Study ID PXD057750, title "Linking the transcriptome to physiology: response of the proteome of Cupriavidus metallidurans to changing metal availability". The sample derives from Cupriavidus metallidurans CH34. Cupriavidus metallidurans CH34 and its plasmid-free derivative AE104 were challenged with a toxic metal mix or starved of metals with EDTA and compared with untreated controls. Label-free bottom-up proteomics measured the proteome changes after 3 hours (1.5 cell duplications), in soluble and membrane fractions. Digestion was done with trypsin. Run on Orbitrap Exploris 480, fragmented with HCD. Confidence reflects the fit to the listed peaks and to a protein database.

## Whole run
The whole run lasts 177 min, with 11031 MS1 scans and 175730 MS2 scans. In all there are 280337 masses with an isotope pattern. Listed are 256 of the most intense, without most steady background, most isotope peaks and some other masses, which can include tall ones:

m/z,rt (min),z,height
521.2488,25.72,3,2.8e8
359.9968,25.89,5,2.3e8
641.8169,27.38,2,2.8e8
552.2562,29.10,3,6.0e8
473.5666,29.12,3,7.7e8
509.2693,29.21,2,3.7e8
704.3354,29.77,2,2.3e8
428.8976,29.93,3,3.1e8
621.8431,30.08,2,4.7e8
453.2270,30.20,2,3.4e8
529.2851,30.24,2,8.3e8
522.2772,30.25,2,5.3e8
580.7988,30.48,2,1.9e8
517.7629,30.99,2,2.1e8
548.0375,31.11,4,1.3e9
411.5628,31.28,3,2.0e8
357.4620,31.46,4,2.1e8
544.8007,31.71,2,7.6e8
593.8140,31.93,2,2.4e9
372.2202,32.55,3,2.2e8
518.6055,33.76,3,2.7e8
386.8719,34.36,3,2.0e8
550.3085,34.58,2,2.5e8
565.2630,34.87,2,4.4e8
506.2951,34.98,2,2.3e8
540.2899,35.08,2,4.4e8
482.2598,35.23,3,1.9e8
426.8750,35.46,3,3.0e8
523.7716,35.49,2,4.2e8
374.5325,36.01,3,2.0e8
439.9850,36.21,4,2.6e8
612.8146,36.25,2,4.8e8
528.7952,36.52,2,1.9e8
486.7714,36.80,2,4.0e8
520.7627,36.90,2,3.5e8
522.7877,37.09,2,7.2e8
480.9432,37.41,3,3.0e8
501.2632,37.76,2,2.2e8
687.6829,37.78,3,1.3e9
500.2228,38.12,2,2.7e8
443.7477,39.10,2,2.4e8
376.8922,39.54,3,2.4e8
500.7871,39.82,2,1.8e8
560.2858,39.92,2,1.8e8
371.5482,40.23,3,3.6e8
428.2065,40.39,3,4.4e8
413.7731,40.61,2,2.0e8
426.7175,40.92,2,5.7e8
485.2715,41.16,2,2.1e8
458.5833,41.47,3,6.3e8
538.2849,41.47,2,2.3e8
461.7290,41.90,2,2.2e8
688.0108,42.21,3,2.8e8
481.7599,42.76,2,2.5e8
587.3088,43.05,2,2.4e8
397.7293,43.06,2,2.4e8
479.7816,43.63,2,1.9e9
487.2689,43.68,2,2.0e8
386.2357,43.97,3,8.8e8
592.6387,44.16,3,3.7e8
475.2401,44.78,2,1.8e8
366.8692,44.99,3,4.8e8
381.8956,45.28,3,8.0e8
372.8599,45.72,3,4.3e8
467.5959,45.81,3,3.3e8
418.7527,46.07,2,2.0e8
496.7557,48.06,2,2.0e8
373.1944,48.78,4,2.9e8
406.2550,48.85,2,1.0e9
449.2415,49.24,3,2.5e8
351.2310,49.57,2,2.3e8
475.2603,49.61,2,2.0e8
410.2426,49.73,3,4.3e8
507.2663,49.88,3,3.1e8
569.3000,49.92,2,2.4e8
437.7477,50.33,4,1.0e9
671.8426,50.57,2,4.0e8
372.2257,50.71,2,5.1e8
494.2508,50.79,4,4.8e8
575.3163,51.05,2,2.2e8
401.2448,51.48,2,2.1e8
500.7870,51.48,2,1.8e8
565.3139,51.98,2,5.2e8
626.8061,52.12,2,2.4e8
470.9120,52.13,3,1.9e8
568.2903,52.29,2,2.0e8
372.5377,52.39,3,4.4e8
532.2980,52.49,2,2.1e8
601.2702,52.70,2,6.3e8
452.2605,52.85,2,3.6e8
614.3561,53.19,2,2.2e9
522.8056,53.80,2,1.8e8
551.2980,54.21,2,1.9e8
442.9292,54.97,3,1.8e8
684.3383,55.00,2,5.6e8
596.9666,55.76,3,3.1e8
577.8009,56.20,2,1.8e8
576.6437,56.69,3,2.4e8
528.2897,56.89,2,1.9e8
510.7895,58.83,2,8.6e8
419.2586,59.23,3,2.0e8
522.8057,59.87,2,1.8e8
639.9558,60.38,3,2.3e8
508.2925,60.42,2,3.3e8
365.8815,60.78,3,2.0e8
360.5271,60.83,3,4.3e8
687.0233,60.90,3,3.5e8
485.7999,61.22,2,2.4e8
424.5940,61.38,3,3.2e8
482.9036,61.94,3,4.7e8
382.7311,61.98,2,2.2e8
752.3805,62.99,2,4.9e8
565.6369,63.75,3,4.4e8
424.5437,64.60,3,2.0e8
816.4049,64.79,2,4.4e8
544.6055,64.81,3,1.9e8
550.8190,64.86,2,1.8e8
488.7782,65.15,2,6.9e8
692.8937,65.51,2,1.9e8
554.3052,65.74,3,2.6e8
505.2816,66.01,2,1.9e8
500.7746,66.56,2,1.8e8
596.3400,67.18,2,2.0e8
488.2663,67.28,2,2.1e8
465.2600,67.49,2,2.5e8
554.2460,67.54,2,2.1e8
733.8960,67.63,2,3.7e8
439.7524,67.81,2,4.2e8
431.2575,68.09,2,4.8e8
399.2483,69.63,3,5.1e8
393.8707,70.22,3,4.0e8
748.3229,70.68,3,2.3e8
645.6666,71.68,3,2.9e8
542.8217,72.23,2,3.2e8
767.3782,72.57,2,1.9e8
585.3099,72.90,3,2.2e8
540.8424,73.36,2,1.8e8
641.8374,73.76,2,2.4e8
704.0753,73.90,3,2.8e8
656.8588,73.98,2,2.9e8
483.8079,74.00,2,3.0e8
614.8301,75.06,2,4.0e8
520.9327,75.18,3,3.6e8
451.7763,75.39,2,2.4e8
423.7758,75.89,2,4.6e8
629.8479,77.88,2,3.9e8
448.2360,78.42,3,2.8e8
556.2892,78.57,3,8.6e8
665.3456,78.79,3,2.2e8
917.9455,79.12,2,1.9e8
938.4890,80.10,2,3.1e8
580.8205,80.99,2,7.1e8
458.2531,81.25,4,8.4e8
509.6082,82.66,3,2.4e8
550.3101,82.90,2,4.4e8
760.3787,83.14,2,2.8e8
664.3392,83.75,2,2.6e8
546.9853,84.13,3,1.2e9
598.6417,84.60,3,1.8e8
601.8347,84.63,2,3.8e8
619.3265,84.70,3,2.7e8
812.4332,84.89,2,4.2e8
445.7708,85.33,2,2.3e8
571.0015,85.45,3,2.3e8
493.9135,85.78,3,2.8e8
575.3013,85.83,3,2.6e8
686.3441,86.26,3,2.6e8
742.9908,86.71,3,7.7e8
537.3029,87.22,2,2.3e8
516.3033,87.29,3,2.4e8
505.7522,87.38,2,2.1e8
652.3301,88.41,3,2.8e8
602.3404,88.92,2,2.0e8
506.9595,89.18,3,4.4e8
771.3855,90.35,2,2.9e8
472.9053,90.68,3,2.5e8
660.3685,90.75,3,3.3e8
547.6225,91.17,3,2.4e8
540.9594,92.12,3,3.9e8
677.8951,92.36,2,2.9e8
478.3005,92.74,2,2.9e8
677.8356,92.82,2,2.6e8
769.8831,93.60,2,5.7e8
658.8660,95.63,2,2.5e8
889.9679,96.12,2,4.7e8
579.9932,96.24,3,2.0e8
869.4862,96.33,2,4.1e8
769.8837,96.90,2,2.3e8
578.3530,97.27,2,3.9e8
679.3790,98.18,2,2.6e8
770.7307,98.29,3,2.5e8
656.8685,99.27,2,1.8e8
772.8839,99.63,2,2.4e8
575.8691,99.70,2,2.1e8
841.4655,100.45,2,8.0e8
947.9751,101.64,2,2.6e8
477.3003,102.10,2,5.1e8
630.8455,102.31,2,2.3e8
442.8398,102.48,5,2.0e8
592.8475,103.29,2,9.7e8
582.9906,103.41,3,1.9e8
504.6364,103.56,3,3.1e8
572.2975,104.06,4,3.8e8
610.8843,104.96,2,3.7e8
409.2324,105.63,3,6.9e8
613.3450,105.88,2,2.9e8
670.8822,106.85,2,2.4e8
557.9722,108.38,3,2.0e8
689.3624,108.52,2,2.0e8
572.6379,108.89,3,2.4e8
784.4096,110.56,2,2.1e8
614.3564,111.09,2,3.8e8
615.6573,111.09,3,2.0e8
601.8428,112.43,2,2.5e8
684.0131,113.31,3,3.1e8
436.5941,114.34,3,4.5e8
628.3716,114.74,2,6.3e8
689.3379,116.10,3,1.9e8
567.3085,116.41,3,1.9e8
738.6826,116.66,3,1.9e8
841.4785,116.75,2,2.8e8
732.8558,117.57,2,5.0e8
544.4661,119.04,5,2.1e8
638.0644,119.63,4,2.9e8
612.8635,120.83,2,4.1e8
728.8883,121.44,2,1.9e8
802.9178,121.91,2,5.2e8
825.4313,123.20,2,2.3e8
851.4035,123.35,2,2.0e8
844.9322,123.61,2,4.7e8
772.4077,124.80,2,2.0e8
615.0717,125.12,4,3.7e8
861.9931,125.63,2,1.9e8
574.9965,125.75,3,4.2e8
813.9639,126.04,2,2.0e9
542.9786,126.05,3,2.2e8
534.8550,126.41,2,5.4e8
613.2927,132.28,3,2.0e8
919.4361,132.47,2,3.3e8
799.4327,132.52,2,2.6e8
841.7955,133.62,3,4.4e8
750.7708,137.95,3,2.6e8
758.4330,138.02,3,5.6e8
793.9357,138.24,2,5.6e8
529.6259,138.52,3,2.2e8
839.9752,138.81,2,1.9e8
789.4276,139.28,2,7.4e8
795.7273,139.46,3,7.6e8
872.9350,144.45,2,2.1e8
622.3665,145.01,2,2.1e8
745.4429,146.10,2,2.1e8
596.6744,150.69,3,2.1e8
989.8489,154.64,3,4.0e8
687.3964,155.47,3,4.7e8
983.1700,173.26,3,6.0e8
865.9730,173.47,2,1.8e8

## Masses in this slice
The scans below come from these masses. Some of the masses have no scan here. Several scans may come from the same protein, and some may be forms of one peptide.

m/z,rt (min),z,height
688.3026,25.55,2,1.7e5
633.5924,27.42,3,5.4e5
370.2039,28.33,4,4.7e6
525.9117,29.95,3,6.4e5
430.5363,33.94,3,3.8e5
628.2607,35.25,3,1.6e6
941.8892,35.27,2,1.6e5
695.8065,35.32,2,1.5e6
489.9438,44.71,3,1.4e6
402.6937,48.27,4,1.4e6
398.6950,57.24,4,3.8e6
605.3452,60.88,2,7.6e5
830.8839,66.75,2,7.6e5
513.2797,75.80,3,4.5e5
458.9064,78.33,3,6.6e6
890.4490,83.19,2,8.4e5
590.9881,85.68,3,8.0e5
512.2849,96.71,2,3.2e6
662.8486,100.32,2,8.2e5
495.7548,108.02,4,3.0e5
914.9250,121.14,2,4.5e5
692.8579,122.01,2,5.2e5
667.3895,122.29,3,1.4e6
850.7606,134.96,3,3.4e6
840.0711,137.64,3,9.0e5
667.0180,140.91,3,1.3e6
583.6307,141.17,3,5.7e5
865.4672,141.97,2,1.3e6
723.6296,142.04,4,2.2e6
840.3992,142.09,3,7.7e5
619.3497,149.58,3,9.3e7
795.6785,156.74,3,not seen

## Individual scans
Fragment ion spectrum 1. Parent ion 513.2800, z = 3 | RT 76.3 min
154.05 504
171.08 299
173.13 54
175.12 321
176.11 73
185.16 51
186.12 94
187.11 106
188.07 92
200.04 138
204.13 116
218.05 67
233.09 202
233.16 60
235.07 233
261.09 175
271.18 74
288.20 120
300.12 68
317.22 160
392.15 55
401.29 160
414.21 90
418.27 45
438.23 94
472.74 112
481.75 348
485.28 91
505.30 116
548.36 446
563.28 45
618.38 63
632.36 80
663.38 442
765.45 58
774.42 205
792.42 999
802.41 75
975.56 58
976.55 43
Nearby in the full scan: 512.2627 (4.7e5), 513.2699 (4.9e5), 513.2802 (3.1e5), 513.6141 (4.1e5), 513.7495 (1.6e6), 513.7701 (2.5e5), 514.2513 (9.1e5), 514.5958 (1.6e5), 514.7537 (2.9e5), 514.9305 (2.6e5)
Marked peaks: y3 at 317.22, b5 at 563.28, y6 at 632.36, y9 at 975.56
Rank 1: FTGKEPFVTVDGLK
Est. probability: 0.60
Another precursor seems to contribute: SM(ox)EDFLIR, charge 2, m/z 513.75; its peaks: y1 at 175.12, b2 at 235.07, y2 at 288.20, y3 at 401.29, y4 at 548.36, y5 at 663.38, y6 at 792.42

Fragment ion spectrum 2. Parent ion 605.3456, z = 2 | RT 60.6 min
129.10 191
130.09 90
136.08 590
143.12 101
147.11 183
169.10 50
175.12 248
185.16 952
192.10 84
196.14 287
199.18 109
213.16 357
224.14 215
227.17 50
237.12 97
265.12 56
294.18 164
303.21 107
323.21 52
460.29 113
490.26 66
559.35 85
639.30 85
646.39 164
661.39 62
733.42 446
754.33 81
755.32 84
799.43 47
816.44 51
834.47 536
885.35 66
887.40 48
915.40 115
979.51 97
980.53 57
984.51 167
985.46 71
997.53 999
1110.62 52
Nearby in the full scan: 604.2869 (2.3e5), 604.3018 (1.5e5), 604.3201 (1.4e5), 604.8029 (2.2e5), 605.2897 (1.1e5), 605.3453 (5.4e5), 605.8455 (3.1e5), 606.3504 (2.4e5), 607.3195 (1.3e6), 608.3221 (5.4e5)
Marked peaks: immonium Y at 136.08, y1 at 175.12, a2 at 185.16, b2 at 213.16, internal YT-CO at 237.12, internal YT at 265.12, y4 at 460.29, y9-H2O^2+ at 490.26, y5 at 559.35, y6 at 646.39, y7 at 733.42, y8 at 834.47, y9-H2O at 979.51, y9 at 997.53, y10 at 1110.62
Rank 1: VIYTSSVATLR
Est. probability: 0.99

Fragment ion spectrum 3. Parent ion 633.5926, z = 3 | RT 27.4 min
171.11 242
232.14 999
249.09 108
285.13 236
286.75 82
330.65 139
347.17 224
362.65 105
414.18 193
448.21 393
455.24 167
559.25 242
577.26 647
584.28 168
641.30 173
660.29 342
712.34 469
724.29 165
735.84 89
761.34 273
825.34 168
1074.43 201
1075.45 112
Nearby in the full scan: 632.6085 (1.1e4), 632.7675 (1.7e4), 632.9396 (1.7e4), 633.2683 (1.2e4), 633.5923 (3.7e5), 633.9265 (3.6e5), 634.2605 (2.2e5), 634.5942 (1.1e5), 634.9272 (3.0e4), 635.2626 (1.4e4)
Marked peaks: b2 at 171.11, y2 at 232.14, internal TM(ox) at 249.09, internal FH at 285.13, y6-CH4SO^2+ at 330.65, y3 at 347.17, y6^2+ at 362.65, internal FHE at 414.18, y4 at 448.21, b4 at 455.24, y5-H2O at 559.25, y5 at 577.26, b5 at 584.28, b6 at 641.30, y6-CH4SO at 660.29, b7 at 712.34, y6 at 724.29, y7-CH4SO at 761.34, y7 at 825.34, b10 at 1074.43
Rank 1: AVFHEGAC(cam)SDTM(ox)ETDGR
Est. probability: 0.99

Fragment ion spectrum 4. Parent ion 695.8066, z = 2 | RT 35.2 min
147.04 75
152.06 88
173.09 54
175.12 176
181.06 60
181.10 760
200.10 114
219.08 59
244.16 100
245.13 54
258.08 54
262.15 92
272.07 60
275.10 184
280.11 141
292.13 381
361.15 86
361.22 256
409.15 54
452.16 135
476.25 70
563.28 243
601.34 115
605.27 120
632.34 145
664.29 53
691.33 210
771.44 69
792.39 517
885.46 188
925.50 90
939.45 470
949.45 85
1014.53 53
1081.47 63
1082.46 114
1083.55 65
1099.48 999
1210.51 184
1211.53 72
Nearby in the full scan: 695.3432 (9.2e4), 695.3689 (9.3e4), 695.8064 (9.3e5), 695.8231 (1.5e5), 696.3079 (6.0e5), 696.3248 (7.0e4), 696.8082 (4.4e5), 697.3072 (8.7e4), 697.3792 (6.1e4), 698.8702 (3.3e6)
Marked peaks: y1 at 175.12, y2-NH3 at 245.13, y2 at 262.15, b2-NH3 at 275.10, b2 at 292.13, y3 at 361.22, internal C(cam)FT at 409.15, b3 at 452.16, y4 at 476.25, y5 at 563.28, y10-H2O^2+ at 605.27, y6 at 691.33, y7 at 792.39, y8 at 939.45, y9-H2O at 1081.47, y9-NH3 at 1082.46, y9 at 1099.48, y10-NH3 at 1210.51
Rank 1: YQC(cam)FTQSDVSR
Est. probability: 0.99

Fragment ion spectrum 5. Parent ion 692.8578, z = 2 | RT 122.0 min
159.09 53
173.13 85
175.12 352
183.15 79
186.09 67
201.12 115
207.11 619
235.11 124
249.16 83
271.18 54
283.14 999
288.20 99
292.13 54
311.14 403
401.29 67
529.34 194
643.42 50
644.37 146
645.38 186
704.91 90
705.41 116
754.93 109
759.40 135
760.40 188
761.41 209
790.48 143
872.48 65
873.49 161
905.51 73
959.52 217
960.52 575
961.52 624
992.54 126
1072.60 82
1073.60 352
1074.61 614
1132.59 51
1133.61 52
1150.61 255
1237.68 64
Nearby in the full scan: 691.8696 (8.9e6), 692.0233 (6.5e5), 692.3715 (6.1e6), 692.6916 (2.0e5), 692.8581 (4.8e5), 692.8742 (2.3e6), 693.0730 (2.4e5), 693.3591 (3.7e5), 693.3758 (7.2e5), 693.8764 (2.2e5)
Marked peaks: y1 at 175.12, a2 at 207.11, b2 at 235.11, y2-NH3 at 271.18, y2 at 288.20, b3 at 292.13, y3 at 401.29, y5 at 643.42, y6 at 790.48, y7 at 905.51, y8 at 992.54, y10-H2O at 1132.59, y10 at 1150.61
Rank 1: SFGTSDFELILR
Est. probability: 0.99
Another precursor seems to contribute: FYLSLDDQLLR, charge 2, m/z 691.87; its peaks: b2 at 311.14, y4 at 529.34, y5 at 644.37, y6 at 759.40, y7 at 872.48, y8 at 959.52, y9 at 1072.60

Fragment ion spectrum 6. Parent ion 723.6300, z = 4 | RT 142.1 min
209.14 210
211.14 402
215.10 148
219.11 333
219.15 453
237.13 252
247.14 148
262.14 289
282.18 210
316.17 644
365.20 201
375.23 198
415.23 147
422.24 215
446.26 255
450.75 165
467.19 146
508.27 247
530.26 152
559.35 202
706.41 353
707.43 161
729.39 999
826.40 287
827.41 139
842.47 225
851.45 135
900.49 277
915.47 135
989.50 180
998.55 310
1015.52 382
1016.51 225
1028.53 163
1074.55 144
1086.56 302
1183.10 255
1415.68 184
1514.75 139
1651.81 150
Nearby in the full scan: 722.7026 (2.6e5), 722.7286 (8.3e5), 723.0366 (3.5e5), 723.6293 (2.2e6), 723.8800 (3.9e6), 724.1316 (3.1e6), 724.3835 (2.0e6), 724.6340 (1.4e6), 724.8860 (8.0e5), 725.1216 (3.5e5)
Marked peaks: internal VH-CO at 209.14, b2 at 211.14, internal VD at 215.10, internal AF at 219.11, internal FV-CO at 219.15, internal VH at 237.13, internal FV at 247.14, y2 at 262.14, b3 at 282.18, internal PAF at 316.17, y3 at 375.23, internal PAFV at 415.23, y7^2+ at 422.24, y4 at 446.26, y8^2+ at 450.75, internal HVDD at 467.19, y9^2+ at 508.27, internal PAFVD at 530.26, y5 at 559.35, y6 at 706.41, y15^2+ at 826.40, y8 at 900.49, y18^2+ at 989.50, y9 at 1015.52, b20-NH3^2+ at 1016.51, b10 at 1028.53, y20^2+ at 1074.55, y10 at 1086.56, y13 at 1415.68, y14 at 1514.75, y15 at 1651.81
Rank 1: IPAFVDTGLNLVHVDDVAN(deam)GHFLALDK
Est. probability: 0.99

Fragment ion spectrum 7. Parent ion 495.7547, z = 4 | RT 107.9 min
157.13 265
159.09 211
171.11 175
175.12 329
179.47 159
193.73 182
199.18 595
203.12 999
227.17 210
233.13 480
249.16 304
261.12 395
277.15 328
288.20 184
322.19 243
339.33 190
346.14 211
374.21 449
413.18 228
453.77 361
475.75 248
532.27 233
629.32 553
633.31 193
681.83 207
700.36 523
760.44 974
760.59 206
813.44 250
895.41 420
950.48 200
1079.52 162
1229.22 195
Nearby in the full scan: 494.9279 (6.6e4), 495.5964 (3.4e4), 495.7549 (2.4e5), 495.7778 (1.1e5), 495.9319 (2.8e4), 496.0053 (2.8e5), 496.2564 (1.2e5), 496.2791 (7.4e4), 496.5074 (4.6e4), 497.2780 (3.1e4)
Marked peaks: immonium W at 159.09, y1 at 175.12, internal LI-CO at 199.18, internal LI at 227.17, a2 at 233.13, internal YL-CO at 249.16, b2 at 261.12, internal YL at 277.15, internal HIA at 322.19, b3 at 374.21, internal PWE at 413.18, y8^2+ at 475.75, y4 at 532.27, y5 at 629.32, y10^2+ at 633.31, y11^2+ at 681.83, y6 at 700.36, y7 at 813.44, y8 at 950.48, y9 at 1079.52
Rank 1: PYLIMPWEHIAPGYHR
Est. probability: 0.99

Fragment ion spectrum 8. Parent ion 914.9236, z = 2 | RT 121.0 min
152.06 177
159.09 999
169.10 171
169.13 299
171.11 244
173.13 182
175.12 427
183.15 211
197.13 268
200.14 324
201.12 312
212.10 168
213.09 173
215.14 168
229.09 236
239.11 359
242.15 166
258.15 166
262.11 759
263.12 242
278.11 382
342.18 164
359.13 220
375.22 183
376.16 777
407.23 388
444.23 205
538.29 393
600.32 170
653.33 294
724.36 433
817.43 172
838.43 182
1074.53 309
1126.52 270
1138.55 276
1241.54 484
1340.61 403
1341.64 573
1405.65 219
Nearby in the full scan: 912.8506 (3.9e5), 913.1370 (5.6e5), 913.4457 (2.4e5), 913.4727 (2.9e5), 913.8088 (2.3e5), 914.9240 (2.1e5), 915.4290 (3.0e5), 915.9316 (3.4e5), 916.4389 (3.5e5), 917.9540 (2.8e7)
Marked peaks: internal NNL at 342.18, b3-NH3 at 359.13, y3 at 375.22, b3 at 376.16, y4 at 538.29, y10 at 1241.54, y11 at 1340.61
Rank 1: FNNLVDC(cam)EIADYLDK
Est. probability: 0.99

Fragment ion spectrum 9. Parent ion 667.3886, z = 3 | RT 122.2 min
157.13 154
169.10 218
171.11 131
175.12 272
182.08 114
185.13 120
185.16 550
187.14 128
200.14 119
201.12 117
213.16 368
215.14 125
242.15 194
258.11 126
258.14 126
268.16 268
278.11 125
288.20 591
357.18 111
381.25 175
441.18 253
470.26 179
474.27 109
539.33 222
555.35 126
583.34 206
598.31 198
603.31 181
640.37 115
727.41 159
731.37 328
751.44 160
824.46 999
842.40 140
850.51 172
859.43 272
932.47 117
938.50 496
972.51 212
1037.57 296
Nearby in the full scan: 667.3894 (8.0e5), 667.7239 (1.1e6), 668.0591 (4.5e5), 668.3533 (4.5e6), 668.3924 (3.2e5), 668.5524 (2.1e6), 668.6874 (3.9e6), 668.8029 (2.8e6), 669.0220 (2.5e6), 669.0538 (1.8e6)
Marked peaks: internal PA at 169.10, internal VA at 171.11, y1 at 175.12, a2 at 185.16, b2 at 213.16, internal AEG at 258.11, internal GLP at 268.16, internal VAEG at 357.18, internal LPAV at 381.25, b5 at 470.26, y5 at 539.33, a6 at 555.35, b6 at 583.34, y6 at 640.37, y7 at 727.41, b8 at 751.44, y8 at 824.46, b9 at 850.51, y9 at 938.50, y10 at 1037.57
Rank 1: LVAEGLPAVIVNPSTPIGPR
Est. probability: 0.99
Another precursor seems to contribute: LAGVEIYEGVLQQEADIR, charge 3, m/z 668.35; its peaks: b2 at 185.13, b3 at 242.15, y2 at 288.20, y4 at 474.27, y5 at 603.31, y6 at 731.37, y7 at 859.43, b9 at 932.47, y8 at 972.51

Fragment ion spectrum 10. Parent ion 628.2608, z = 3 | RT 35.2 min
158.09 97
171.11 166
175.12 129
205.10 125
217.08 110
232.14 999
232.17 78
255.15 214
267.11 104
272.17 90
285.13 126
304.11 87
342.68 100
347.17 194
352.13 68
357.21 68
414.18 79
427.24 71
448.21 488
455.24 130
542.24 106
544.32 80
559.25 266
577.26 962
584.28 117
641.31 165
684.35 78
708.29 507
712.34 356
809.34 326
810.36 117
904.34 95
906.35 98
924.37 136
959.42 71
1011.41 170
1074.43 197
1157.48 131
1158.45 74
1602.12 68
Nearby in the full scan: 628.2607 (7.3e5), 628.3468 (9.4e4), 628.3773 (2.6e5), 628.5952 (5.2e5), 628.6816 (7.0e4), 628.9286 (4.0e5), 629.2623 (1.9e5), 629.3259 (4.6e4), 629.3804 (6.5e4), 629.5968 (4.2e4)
Against scan 3, this peptide measures about 16.00 Da lighter. Shared peaks include that scan's b5, b6, b7, b10, y2, y3, y4 and y5. Shifted by that mass: scan 3's y6 to 708.29, y7 to 809.34.
Marked peaks: y1-NH3 at 158.09, b2 at 171.11, y1 at 175.12, internal DT at 217.08, y2 at 232.14, internal HE at 267.11, internal FH at 285.13, internal SDT at 304.11, y3 at 347.17, internal FHE at 414.18, a4 at 427.24, y4 at 448.21, b4 at 455.24, y5-H2O at 559.25, y5 at 577.26, b5 at 584.28, b6 at 641.31, y6 at 708.29, b7 at 712.34, y7 at 809.34, y16^2+ at 906.35, y8 at 924.37, b9 at 959.42, y9 at 1011.41, b10 at 1074.43, b11-H2O at 1157.48
Rank 1: AVFHEGAC(cam)SDTMETDGR
Est. probability: 0.99

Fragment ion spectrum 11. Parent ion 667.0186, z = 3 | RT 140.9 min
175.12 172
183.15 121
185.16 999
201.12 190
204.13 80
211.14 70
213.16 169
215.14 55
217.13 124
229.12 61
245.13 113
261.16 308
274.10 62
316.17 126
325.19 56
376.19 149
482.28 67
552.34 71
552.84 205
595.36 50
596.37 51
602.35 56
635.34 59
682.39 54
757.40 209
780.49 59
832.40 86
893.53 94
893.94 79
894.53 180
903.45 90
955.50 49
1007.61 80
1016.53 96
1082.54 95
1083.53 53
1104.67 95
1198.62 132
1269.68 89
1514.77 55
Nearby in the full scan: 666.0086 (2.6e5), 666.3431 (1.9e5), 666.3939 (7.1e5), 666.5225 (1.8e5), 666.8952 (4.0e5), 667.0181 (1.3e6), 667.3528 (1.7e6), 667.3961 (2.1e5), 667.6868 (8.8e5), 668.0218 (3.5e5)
Marked peaks: a2 at 185.16, internal DL-CO at 201.12, y2 at 204.13, b2 at 213.16, internal DL at 229.12, y3 at 261.16, internal GDT at 274.10, internal MLA at 316.17, y4 at 376.19, y6 at 602.35, b7 at 682.39, y15^2+ at 757.40, y8 at 832.40, y18^2+ at 893.94, y9 at 903.45, y10 at 1016.53
Rank 1: LVGDTPVAVMLADDLLDGGK
Est. probability: 0.75

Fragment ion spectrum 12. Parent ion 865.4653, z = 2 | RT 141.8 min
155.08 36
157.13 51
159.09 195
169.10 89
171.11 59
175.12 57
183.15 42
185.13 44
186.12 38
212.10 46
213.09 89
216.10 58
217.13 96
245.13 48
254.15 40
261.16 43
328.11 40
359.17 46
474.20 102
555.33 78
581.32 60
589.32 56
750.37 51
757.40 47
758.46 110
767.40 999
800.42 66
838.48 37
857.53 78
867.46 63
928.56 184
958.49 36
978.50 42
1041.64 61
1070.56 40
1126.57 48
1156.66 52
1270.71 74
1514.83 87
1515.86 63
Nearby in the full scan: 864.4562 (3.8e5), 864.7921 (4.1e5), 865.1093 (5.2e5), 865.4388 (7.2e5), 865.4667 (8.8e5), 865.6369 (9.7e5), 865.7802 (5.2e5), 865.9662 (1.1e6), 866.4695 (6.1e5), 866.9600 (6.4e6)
Marked peaks: y1 at 175.12, b2 at 216.10, internal PFN at 359.17, internal PFND at 474.20, y5-NH3 at 555.33, y7 at 758.46, y8 at 857.53, y9 at 928.56, y10 at 1041.64, y11 at 1156.66, y12 at 1270.71, y14 at 1514.83
Rank 1: SQPFNDIAVSVVNALR
Est. probability: 0.99

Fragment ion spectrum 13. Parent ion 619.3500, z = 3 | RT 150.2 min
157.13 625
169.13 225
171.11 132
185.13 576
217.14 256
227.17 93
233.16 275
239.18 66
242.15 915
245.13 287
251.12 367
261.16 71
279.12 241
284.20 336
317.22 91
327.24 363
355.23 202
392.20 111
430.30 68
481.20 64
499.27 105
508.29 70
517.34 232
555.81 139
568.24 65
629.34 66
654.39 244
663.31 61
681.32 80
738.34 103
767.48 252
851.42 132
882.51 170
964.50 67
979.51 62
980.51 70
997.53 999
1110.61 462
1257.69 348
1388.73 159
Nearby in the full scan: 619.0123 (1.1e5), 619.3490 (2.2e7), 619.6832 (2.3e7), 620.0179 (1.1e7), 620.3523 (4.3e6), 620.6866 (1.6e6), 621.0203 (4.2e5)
Marked peaks: none made
Rank 1: no confident match

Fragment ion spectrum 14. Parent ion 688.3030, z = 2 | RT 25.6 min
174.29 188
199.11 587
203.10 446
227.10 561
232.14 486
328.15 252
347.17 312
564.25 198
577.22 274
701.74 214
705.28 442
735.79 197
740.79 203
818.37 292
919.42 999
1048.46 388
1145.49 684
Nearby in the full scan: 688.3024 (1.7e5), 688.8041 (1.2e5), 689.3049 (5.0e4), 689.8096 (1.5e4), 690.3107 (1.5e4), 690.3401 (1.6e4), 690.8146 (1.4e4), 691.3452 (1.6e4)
Marked peaks: internal EP-CO at 199.11, a2 at 203.10, internal EP at 227.10, y2 at 232.14, b3 at 328.15, y3 at 347.17, y10-H2O^2+ at 564.25, y5 at 577.22, y6 at 705.28, y7 at 818.37, y8 at 919.42, y9 at 1048.46
Rank 1: TEPETLQDDDGR
Est. probability: 0.98

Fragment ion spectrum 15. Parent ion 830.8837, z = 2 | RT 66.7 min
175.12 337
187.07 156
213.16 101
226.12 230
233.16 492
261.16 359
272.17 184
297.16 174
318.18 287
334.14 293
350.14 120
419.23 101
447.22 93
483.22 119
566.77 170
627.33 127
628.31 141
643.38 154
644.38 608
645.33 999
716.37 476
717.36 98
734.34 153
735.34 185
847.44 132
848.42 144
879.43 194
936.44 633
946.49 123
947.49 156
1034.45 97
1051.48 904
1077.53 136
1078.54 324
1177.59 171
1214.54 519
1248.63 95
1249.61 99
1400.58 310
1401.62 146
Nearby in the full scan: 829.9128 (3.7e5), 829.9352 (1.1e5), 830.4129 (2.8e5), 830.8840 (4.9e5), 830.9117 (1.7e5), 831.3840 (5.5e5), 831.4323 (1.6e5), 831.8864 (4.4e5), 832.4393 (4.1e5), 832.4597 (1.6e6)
Marked peaks: y1 at 175.12, internal GE at 187.07, internal APG at 226.12, a2 at 233.16, b2 at 261.16, b3 at 318.18, internal FGE at 334.14, internal GEY at 350.14, a4 at 419.23, b4 at 447.22, y6-H2O at 627.33, y6-NH3 at 628.31, y6 at 645.33, y7 at 716.37, y8 at 879.43, y9 at 936.44, y10-NH3 at 1034.45, y10 at 1051.48, y11 at 1214.54, y13 at 1400.58
Rank 1: LFGEYN(deam)GYAPGTQSR
Est. probability: 0.99

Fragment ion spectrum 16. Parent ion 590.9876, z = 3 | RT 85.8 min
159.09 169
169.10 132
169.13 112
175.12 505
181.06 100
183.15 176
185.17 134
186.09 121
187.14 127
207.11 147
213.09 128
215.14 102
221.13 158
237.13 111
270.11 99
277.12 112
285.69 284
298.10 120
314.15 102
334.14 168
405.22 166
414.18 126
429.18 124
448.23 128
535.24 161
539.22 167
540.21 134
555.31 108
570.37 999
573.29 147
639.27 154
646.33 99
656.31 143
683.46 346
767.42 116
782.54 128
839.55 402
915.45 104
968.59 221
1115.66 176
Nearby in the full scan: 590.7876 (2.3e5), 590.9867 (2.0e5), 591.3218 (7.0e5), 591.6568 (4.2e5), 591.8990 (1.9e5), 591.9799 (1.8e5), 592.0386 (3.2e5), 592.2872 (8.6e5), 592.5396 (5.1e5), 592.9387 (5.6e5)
Marked peaks: none made
Rank 1: not identified

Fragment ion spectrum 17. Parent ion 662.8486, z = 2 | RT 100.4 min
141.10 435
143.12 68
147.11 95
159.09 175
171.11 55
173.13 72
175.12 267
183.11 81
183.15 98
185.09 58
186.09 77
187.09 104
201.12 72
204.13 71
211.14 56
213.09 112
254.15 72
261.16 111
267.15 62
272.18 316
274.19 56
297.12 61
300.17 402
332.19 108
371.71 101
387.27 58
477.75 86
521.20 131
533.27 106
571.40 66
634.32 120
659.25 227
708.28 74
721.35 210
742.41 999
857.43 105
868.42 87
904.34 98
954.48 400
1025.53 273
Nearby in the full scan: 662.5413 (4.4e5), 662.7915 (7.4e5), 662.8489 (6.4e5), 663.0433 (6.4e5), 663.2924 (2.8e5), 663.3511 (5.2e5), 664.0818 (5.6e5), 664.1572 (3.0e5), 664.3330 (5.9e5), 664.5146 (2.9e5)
Marked peaks: immonium W at 159.09, y1 at 175.12, internal PD-CO at 185.09, internal PD at 213.09, a2 at 272.18, y2 at 274.19, b2 at 300.17, y6^2+ at 371.71, y3 at 387.27, y8^2+ at 477.75, y6 at 742.41, y7 at 857.43, y8 at 954.48, y9 at 1025.53
Rank 1: LWAPDPEEIVR
Est. probability: 0.99

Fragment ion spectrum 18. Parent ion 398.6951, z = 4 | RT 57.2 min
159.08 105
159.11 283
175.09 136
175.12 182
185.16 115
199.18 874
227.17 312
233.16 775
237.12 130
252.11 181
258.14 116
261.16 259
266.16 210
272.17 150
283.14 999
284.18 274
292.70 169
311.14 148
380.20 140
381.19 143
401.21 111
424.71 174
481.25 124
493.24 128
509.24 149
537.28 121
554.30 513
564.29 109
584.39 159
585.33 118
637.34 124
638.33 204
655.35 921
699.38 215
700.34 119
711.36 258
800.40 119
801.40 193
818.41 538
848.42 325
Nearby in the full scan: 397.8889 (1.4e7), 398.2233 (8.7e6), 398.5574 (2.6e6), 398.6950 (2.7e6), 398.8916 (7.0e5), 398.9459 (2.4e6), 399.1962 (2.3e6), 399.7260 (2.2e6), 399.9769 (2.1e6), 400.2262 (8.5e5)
Marked peaks: a2 at 175.09, y1 at 175.12, y6^2+ at 424.71, y7^2+ at 493.24, y4 at 564.29, y5 at 711.36, y6 at 848.42
Rank 1: MASVAFHHFNQFR
Est. probability: 0.90

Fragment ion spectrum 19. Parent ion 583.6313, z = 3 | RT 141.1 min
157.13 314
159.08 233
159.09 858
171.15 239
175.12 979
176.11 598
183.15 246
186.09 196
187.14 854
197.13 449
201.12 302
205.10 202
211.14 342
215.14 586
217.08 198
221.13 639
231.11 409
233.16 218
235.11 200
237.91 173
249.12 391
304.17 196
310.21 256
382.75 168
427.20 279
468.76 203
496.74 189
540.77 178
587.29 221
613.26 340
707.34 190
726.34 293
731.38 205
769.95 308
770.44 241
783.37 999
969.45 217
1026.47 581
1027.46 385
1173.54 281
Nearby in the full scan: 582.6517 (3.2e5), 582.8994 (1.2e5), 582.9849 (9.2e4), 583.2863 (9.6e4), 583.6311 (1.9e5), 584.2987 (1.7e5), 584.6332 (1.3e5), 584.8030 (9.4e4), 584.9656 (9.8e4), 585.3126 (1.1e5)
Marked peaks: immonium W at 159.09, y1 at 175.12, internal TL-CO at 187.14, internal TL-H2O at 197.13, y3-H2O^2+ at 205.10, internal TL at 215.14, a2 at 221.13, b2-H2O at 231.11, b2 at 249.12, y3 at 427.20, y5 at 613.26, y7 at 783.37, y8 at 969.45, y9 at 1026.47, y10 at 1173.54
Rank 1: FTLTLFGWGLGEHDR
Est. probability: 0.99

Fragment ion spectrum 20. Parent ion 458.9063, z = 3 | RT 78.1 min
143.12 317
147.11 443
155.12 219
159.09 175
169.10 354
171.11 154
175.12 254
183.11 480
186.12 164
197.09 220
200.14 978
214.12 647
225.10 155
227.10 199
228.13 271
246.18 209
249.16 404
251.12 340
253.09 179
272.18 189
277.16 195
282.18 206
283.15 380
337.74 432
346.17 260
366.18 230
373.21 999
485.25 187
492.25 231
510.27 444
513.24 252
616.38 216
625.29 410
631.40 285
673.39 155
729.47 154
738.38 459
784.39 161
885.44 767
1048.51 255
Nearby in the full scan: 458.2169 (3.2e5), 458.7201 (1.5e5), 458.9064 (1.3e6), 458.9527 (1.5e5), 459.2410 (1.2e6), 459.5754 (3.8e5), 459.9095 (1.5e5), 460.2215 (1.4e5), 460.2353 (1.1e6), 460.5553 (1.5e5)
Marked peaks: y1 at 147.11, a2 at 186.12, b2-NH3 at 197.09, b2 at 214.12, internal LDH at 366.18, y3 at 373.21, y4-H2O at 492.25, y4 at 510.27, internal FLDH at 513.24, y5 at 625.29, y6 at 738.38, y7 at 885.44, y8 at 1048.51
Rank 1: VNLYFLDHPEK
Est. probability: 0.99

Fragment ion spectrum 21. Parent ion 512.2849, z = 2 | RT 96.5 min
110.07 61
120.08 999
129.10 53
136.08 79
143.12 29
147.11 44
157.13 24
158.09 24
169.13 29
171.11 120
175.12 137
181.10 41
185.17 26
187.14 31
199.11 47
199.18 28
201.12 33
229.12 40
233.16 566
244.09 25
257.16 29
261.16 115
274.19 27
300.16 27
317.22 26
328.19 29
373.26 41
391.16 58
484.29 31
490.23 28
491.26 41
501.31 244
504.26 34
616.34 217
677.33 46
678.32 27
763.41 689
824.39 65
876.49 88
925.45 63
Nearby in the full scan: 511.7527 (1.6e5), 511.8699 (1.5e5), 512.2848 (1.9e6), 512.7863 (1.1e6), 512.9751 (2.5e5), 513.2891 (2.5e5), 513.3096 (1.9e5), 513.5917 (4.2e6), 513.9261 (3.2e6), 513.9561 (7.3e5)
Marked peaks: immonium F at 120.08, y1-NH3 at 158.09, y1 at 175.12, a2 at 233.16, internal DQ at 244.09, y2-NH3 at 257.16, b2 at 261.16, y2 at 274.19, y3 at 373.26, internal FDQ at 391.16, y4-NH3 at 484.29, internal FDQV at 490.23, y4 at 501.31, y5 at 616.34, y6 at 763.41, y7 at 876.49
Rank 1: FLFDQVVR
Est. probability: 0.99

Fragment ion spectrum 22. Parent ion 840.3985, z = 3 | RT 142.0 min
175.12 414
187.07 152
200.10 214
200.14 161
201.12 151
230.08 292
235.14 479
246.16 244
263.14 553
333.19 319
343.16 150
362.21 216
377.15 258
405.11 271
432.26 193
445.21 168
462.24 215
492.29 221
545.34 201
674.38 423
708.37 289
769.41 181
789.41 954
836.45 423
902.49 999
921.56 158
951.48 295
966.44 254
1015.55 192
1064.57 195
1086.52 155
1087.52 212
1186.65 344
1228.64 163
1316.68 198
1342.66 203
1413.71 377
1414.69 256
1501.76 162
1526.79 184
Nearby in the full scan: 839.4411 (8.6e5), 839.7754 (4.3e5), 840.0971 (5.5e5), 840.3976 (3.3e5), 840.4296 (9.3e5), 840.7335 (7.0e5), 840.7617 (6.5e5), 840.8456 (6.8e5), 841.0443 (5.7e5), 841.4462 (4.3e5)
Marked peaks: y1 at 175.12, y2 at 246.16, internal N(deam)NL at 343.16, b3 at 377.15, internal DC(cam)E at 405.11, y4 at 492.29, y6 at 708.37, y7 at 836.45, y8 at 951.48, y9 at 1064.57, y11 at 1342.66, y12 at 1413.71, y13 at 1526.79
Rank 1: FN(deam)NLVDC(cam)EIADYLDKTDFVAR
Est. probability: 0.55
Alternatives: FNN(deam)LVDC(cam)EIADYLDKTDFVAR - 0.30

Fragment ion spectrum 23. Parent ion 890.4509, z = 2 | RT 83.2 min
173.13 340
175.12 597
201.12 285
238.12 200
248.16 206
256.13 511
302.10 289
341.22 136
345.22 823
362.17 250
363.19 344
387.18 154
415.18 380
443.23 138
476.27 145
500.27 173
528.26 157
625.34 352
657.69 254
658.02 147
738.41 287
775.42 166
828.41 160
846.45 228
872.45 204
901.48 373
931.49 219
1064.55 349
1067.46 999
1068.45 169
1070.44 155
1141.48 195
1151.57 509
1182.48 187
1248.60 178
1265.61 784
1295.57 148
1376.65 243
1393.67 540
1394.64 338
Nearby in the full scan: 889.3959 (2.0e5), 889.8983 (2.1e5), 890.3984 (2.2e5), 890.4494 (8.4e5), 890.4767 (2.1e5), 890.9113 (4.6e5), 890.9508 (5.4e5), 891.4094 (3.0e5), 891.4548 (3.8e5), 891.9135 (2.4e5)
Marked peaks: y1 at 175.12, b3-H2O at 256.13, internal SIQN at 443.23, y5 at 625.34, y6 at 738.41, y7 at 901.48, y8 at 1064.55, y9 at 1151.57, y10-NH3 at 1248.60, y10 at 1265.61, y11-NH3 at 1376.65, y11 at 1393.67
Rank 1: VSSIQNSYYLSTVYR
Est. probability: 0.99

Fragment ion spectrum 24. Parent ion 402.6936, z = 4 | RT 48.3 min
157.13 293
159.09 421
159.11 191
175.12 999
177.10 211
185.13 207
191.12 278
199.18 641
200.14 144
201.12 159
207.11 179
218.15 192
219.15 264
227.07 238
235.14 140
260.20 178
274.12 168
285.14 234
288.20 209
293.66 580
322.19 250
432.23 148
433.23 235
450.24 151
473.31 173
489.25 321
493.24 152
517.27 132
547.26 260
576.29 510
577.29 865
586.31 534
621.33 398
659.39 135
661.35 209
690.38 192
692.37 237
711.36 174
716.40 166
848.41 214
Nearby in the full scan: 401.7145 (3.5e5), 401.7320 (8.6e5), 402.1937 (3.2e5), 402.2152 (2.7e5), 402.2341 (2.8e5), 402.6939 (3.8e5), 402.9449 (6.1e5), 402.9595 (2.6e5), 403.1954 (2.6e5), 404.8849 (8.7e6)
Compared with scan 18, this peptide measures about 15.99 Da heavier. Shared peaks include scan 18's y1, y5, y6 and y7^2+.
Marked peaks: y1 at 175.12, y2 at 322.19, y3-H2O at 432.23, y3 at 450.24, y7^2+ at 493.24, y4-NH3 at 547.26, y5 at 711.36, y6 at 848.41
Rank 1: M(ox)ASVAFHHFNQFR
Est. probability: 0.99

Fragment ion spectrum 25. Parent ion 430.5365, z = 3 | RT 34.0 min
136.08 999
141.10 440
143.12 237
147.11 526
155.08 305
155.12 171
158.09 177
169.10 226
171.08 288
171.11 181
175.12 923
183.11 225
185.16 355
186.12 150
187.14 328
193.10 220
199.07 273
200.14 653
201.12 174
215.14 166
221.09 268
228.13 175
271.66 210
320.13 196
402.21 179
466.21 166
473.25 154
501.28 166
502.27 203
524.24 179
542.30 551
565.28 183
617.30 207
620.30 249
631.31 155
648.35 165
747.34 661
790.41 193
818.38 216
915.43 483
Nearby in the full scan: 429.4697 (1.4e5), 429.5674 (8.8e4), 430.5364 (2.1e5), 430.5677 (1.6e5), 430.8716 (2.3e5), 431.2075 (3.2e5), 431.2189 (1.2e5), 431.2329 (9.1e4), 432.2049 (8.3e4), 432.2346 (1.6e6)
Marked peaks: none made
Rank 1: none found

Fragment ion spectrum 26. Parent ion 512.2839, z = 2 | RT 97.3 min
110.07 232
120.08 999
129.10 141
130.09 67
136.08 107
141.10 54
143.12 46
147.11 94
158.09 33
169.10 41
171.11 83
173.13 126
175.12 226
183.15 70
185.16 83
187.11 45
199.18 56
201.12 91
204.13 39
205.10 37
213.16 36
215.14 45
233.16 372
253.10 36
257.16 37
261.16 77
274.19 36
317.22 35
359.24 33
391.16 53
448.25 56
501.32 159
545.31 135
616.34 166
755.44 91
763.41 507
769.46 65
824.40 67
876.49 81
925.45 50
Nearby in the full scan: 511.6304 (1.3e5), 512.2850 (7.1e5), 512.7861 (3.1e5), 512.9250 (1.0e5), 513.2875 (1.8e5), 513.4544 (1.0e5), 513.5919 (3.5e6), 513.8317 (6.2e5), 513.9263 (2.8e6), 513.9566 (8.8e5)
Same precursor as scan 21. Recurring here: that scan's b2, y1, y2, y4, y5, y6 and y7.
Marked peaks: immonium F at 120.08, y1-NH3 at 158.09, y1 at 175.12, a2 at 233.16, y2-NH3 at 257.16, b2 at 261.16, y2 at 274.19, internal FDQ at 391.16, y4 at 501.32, y5 at 616.34, y6 at 763.41, y7 at 876.49
Rank 1: FLFDQVVR
Est. probability: 0.99

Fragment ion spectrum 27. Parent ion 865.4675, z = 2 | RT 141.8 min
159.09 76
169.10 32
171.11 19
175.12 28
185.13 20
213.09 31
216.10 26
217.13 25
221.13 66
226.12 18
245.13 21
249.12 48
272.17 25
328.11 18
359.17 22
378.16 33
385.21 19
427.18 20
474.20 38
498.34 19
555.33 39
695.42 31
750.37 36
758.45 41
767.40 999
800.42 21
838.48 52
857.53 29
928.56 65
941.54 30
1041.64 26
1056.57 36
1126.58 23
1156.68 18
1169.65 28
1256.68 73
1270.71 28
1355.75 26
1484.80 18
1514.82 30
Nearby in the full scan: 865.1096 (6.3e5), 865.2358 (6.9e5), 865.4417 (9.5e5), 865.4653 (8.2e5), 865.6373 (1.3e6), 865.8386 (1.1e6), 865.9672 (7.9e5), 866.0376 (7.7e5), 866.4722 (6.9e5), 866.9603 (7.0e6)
Same precursor as scan 12 and at about the same time. Recurring here: scan 12's y1, y7, y8, y9, y10, y11, y12 and y14.
Marked peaks: y1 at 175.12, b2 at 216.10, y5-NH3 at 555.33, y7 at 758.45, y8 at 857.53, y9 at 928.56, y10 at 1041.64, y11 at 1156.68, y12 at 1270.71, y14 at 1514.82
Rank 1: SQPFNDIAVSVVNALR
Est. probability: 0.90

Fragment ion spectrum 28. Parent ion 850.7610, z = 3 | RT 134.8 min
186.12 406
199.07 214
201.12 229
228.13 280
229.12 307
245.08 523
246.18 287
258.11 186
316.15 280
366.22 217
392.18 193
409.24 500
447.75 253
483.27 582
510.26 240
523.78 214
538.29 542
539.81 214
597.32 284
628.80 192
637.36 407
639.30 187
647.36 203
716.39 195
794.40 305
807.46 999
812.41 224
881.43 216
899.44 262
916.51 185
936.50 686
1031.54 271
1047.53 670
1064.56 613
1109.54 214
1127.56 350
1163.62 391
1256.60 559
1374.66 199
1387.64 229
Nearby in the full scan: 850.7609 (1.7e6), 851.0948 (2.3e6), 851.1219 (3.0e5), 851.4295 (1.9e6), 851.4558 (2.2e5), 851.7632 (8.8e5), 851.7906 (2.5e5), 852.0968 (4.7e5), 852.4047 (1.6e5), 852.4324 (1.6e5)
Marked peaks: internal GK at 186.12, b2-H2O at 199.07, internal LS at 201.12, internal VQ at 228.13, internal LD at 229.12, internal DE at 245.08, y2 at 246.18, internal QE at 258.11, internal SLD at 316.15, internal VEY at 392.18, y3 at 409.24, y9-H2O^2+ at 523.78, y4 at 538.29, internal PALSLD at 597.32, b12^2+ at 628.80, y5 at 637.36, b8-H2O at 794.40, y7 at 807.46, b8 at 812.41, b9-H2O at 881.43, b9 at 899.44, y8 at 936.50, y9-NH3 at 1047.53, y9 at 1064.56, b11-H2O at 1109.54, b11 at 1127.56, y10 at 1163.62, b12 at 1256.60, b13 at 1387.64
Rank 1: ESEGKPALSLDEMVQEGLVEYVK
Est. probability: 0.99

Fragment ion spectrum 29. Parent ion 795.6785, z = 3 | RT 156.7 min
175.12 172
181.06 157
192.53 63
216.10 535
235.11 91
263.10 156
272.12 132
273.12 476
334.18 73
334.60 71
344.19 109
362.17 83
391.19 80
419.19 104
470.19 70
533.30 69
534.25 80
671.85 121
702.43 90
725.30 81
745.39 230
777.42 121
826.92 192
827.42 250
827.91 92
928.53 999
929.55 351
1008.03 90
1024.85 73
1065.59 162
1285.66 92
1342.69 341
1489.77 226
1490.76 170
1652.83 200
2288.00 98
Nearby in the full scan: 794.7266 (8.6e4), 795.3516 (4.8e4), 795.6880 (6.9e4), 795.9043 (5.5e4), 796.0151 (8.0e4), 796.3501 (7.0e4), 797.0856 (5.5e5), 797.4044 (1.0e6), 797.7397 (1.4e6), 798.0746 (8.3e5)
Marked peaks: none made
Rank 1: not identified
A peptide near this m/z would explain some peaks: SQGVDFVYFGGYHPEMGLLLR, charge 3, m/z 795.73; its peaks: y1 at 175.12, b2 at 216.10, b3 at 273.12, y6 at 702.43, y8 at 928.53, y9 at 1065.59, y12 at 1342.69, y14 at 1652.83

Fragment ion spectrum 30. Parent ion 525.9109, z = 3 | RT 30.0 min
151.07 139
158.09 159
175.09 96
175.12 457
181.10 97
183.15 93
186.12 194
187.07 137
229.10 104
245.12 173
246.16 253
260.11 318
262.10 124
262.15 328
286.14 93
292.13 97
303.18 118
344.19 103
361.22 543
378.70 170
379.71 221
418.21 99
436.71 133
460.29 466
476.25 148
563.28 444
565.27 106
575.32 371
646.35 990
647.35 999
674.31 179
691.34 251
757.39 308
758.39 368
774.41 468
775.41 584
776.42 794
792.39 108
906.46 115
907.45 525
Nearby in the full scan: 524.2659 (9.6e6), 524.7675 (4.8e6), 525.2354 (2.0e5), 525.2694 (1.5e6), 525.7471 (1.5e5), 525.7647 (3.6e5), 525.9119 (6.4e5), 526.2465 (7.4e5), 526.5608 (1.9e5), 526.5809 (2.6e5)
Relative to scan 4, the neutral mass is about 185.11 Da heavier. The peaks in common include that scan's y1, y2, y3, y4, y5, y6 and y7.
Marked peaks: y1-NH3 at 158.09, y1 at 175.12, b2 at 186.12, y2-NH3 at 245.12, y2 at 262.15, y3-NH3 at 344.19, y3 at 361.22, y4 at 476.25, y5 at 563.28, y6-NH3 at 674.31, y6 at 691.34, y7 at 792.39
Rank 1: GKYQC(cam)FTQSDVSR
Est. probability: 0.99

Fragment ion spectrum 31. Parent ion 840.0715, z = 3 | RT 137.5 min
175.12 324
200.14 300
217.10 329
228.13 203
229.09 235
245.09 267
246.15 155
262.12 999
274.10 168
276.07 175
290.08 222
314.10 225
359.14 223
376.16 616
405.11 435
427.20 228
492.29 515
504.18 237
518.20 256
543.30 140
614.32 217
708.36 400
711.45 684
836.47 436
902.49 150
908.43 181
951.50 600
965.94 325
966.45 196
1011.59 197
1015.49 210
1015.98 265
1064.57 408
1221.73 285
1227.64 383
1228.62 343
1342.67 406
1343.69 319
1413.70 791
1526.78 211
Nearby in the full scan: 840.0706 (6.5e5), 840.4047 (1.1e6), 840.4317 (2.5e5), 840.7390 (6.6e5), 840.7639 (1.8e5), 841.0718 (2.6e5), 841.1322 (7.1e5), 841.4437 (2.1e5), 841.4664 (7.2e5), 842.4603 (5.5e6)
Compared with scan 8, this peptide measures about 689.36 Da heavier. Recurring here: scan 8's b3. Moved by the same mass: that scan's y3 to 1064.57 (y9 here), y4 to 1227.64 (y10 here).
Marked peaks: y1 at 175.12, internal NL-CO at 200.14, internal NL at 228.13, internal NN at 229.09, b2-NH3 at 245.09, y2 at 246.15, b2 at 262.12, internal DC(cam) at 276.07, internal C(cam)E at 290.08, b3-NH3 at 359.14, b3 at 376.16, internal DC(cam)E at 405.11, y4 at 492.29, internal VDC(cam)E at 504.18, y10^2+ at 614.32, y6 at 708.36, y7 at 836.47, y15^2+ at 908.43, y8 at 951.50, y16^2+ at 965.94, y17^2+ at 1015.49, y9 at 1064.57, y10 at 1227.64, y11 at 1342.67, y12 at 1413.70, y13 at 1526.78
Rank 1: FNNLVDC(cam)EIADYLDKTDFVAR
Est. probability: 0.99

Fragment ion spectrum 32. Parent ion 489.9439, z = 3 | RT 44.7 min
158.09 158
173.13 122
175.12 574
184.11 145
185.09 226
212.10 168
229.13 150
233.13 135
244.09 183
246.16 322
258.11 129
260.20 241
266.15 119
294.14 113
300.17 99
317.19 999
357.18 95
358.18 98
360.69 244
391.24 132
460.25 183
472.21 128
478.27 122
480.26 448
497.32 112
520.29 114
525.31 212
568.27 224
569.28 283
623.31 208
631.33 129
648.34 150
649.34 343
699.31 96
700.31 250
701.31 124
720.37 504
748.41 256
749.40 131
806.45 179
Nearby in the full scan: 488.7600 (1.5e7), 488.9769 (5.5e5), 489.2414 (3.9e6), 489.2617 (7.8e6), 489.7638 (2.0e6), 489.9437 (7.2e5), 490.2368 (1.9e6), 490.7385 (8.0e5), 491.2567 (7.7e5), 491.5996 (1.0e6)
Marked peaks: y1-NH3 at 158.09, y1 at 175.12, y4 at 478.27, a5 at 497.32, b5 at 525.31, b7 at 749.40, y7 at 806.45
Rank 1: RLPSAHSQIVGFR
Est. probability: 0.90

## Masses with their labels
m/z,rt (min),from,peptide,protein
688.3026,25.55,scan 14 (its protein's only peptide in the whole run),TEPETLQDDDGR,Mandelate racemase/muconate lactonizing enzyme (Q1LBZ4) (rests on one peptide)
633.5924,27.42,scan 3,AVFHEGAC(cam)SDTM(ox)ETDGR,hldD
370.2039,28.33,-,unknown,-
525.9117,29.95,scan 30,GKYQC(cam)FTQSDVSR,hldD
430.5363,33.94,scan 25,unknown,-
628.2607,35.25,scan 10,AVFHEGAC(cam)SDTMETDGR,hldD
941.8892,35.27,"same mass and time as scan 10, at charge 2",AVFHEGAC(cam)SDTMETDGR,hldD
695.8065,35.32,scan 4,YQC(cam)FTQSDVSR,hldD
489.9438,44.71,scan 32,RLPSAHSQIVGFR,hldD
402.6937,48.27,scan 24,M(ox)ASVAFHHFNQFR,hldD
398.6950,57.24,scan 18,MASVAFHHFNQFR,hldD
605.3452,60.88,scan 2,VIYTSSVATLR,NAD-dependent epimerase/dehydratase (Q1LFN9)
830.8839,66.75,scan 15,LFGEYN(deam)GYAPGTQSR,hldD
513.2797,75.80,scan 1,FTGKEPFVTVDGLK (uncertain),"NAD-dependent epimerase/dehydratase (Q1LFN9), if the peptide is right"
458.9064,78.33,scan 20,VNLYFLDHPEK,hldD
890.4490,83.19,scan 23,VSSIQNSYYLSTVYR,DUF4917 domain-containing protein (Q1LNB4)
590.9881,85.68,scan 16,unknown,-
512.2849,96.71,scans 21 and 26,FLFDQVVR,hldD
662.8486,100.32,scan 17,LWAPDPEEIVR,NAD-dependent epimerase/dehydratase (Q1LFN9)
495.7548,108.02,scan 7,PYLIMPWEHIAPGYHR,DUF4917 domain-containing protein (Q1LNB4)
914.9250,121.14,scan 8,FNNLVDC(cam)EIADYLDK,hldD
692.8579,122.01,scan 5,SFGTSDFELILR,DUF4917 domain-containing protein (Q1LNB4)
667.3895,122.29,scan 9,LVAEGLPAVIVNPSTPIGPR,NAD-dependent epimerase/dehydratase (Q1LFN9)
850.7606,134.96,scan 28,ESEGKPALSLDEMVQEGLVEYVK,hldD
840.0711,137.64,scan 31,FNNLVDC(cam)EIADYLDKTDFVAR,hldD
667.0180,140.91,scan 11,LVGDTPVAVMLADDLLDGGK (uncertain),-
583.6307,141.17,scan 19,FTLTLFGWGLGEHDR,DUF4917 domain-containing protein (Q1LNB4)
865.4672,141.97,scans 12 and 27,SQPFNDIAVSVVNALR,hldD
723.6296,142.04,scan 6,IPAFVDTGLNLVHVDDVAN(deam)GHFLALDK,NAD-dependent epimerase/dehydratase (Q1LFN9)
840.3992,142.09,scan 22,FN(deam)NLVDC(cam)EIADYLDKTDFVAR (uncertain),hldD
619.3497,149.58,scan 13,unknown,-
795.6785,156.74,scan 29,unknown,-

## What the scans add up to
- Scans 2, 6, 9 and 17: 4 peptides of NAD-dependent epimerase/dehydratase (Rmet_4170, Q1LFN9). These scans cover residues 107-117, 138-148, 185-204 and 223-249 of its 358 residues. Scan 1 may belong here too.
- Scans 3, 4, 8, 10, 12, 15, 18, 20, 21, 22, 24, 26, 27, 28, 30, 31 and 32: 12 peptides of ADP-L-glycero-D-manno-heptose-6-epimerase (hldD, Q1LQG2). These scans cover residues 40-60, 71-87, 144-151, 153-165, 180-192, 199-213, 224-234, 245-283 and 290-302 of its 331 residues.
- Scans 5, 7, 19 and 23: 4 peptides of DUF4917 domain-containing protein (Rmet_1479, Q1LNB4). These scans cover residues 2-17, 59-70, 239-253 and 261-275 of its 340 residues.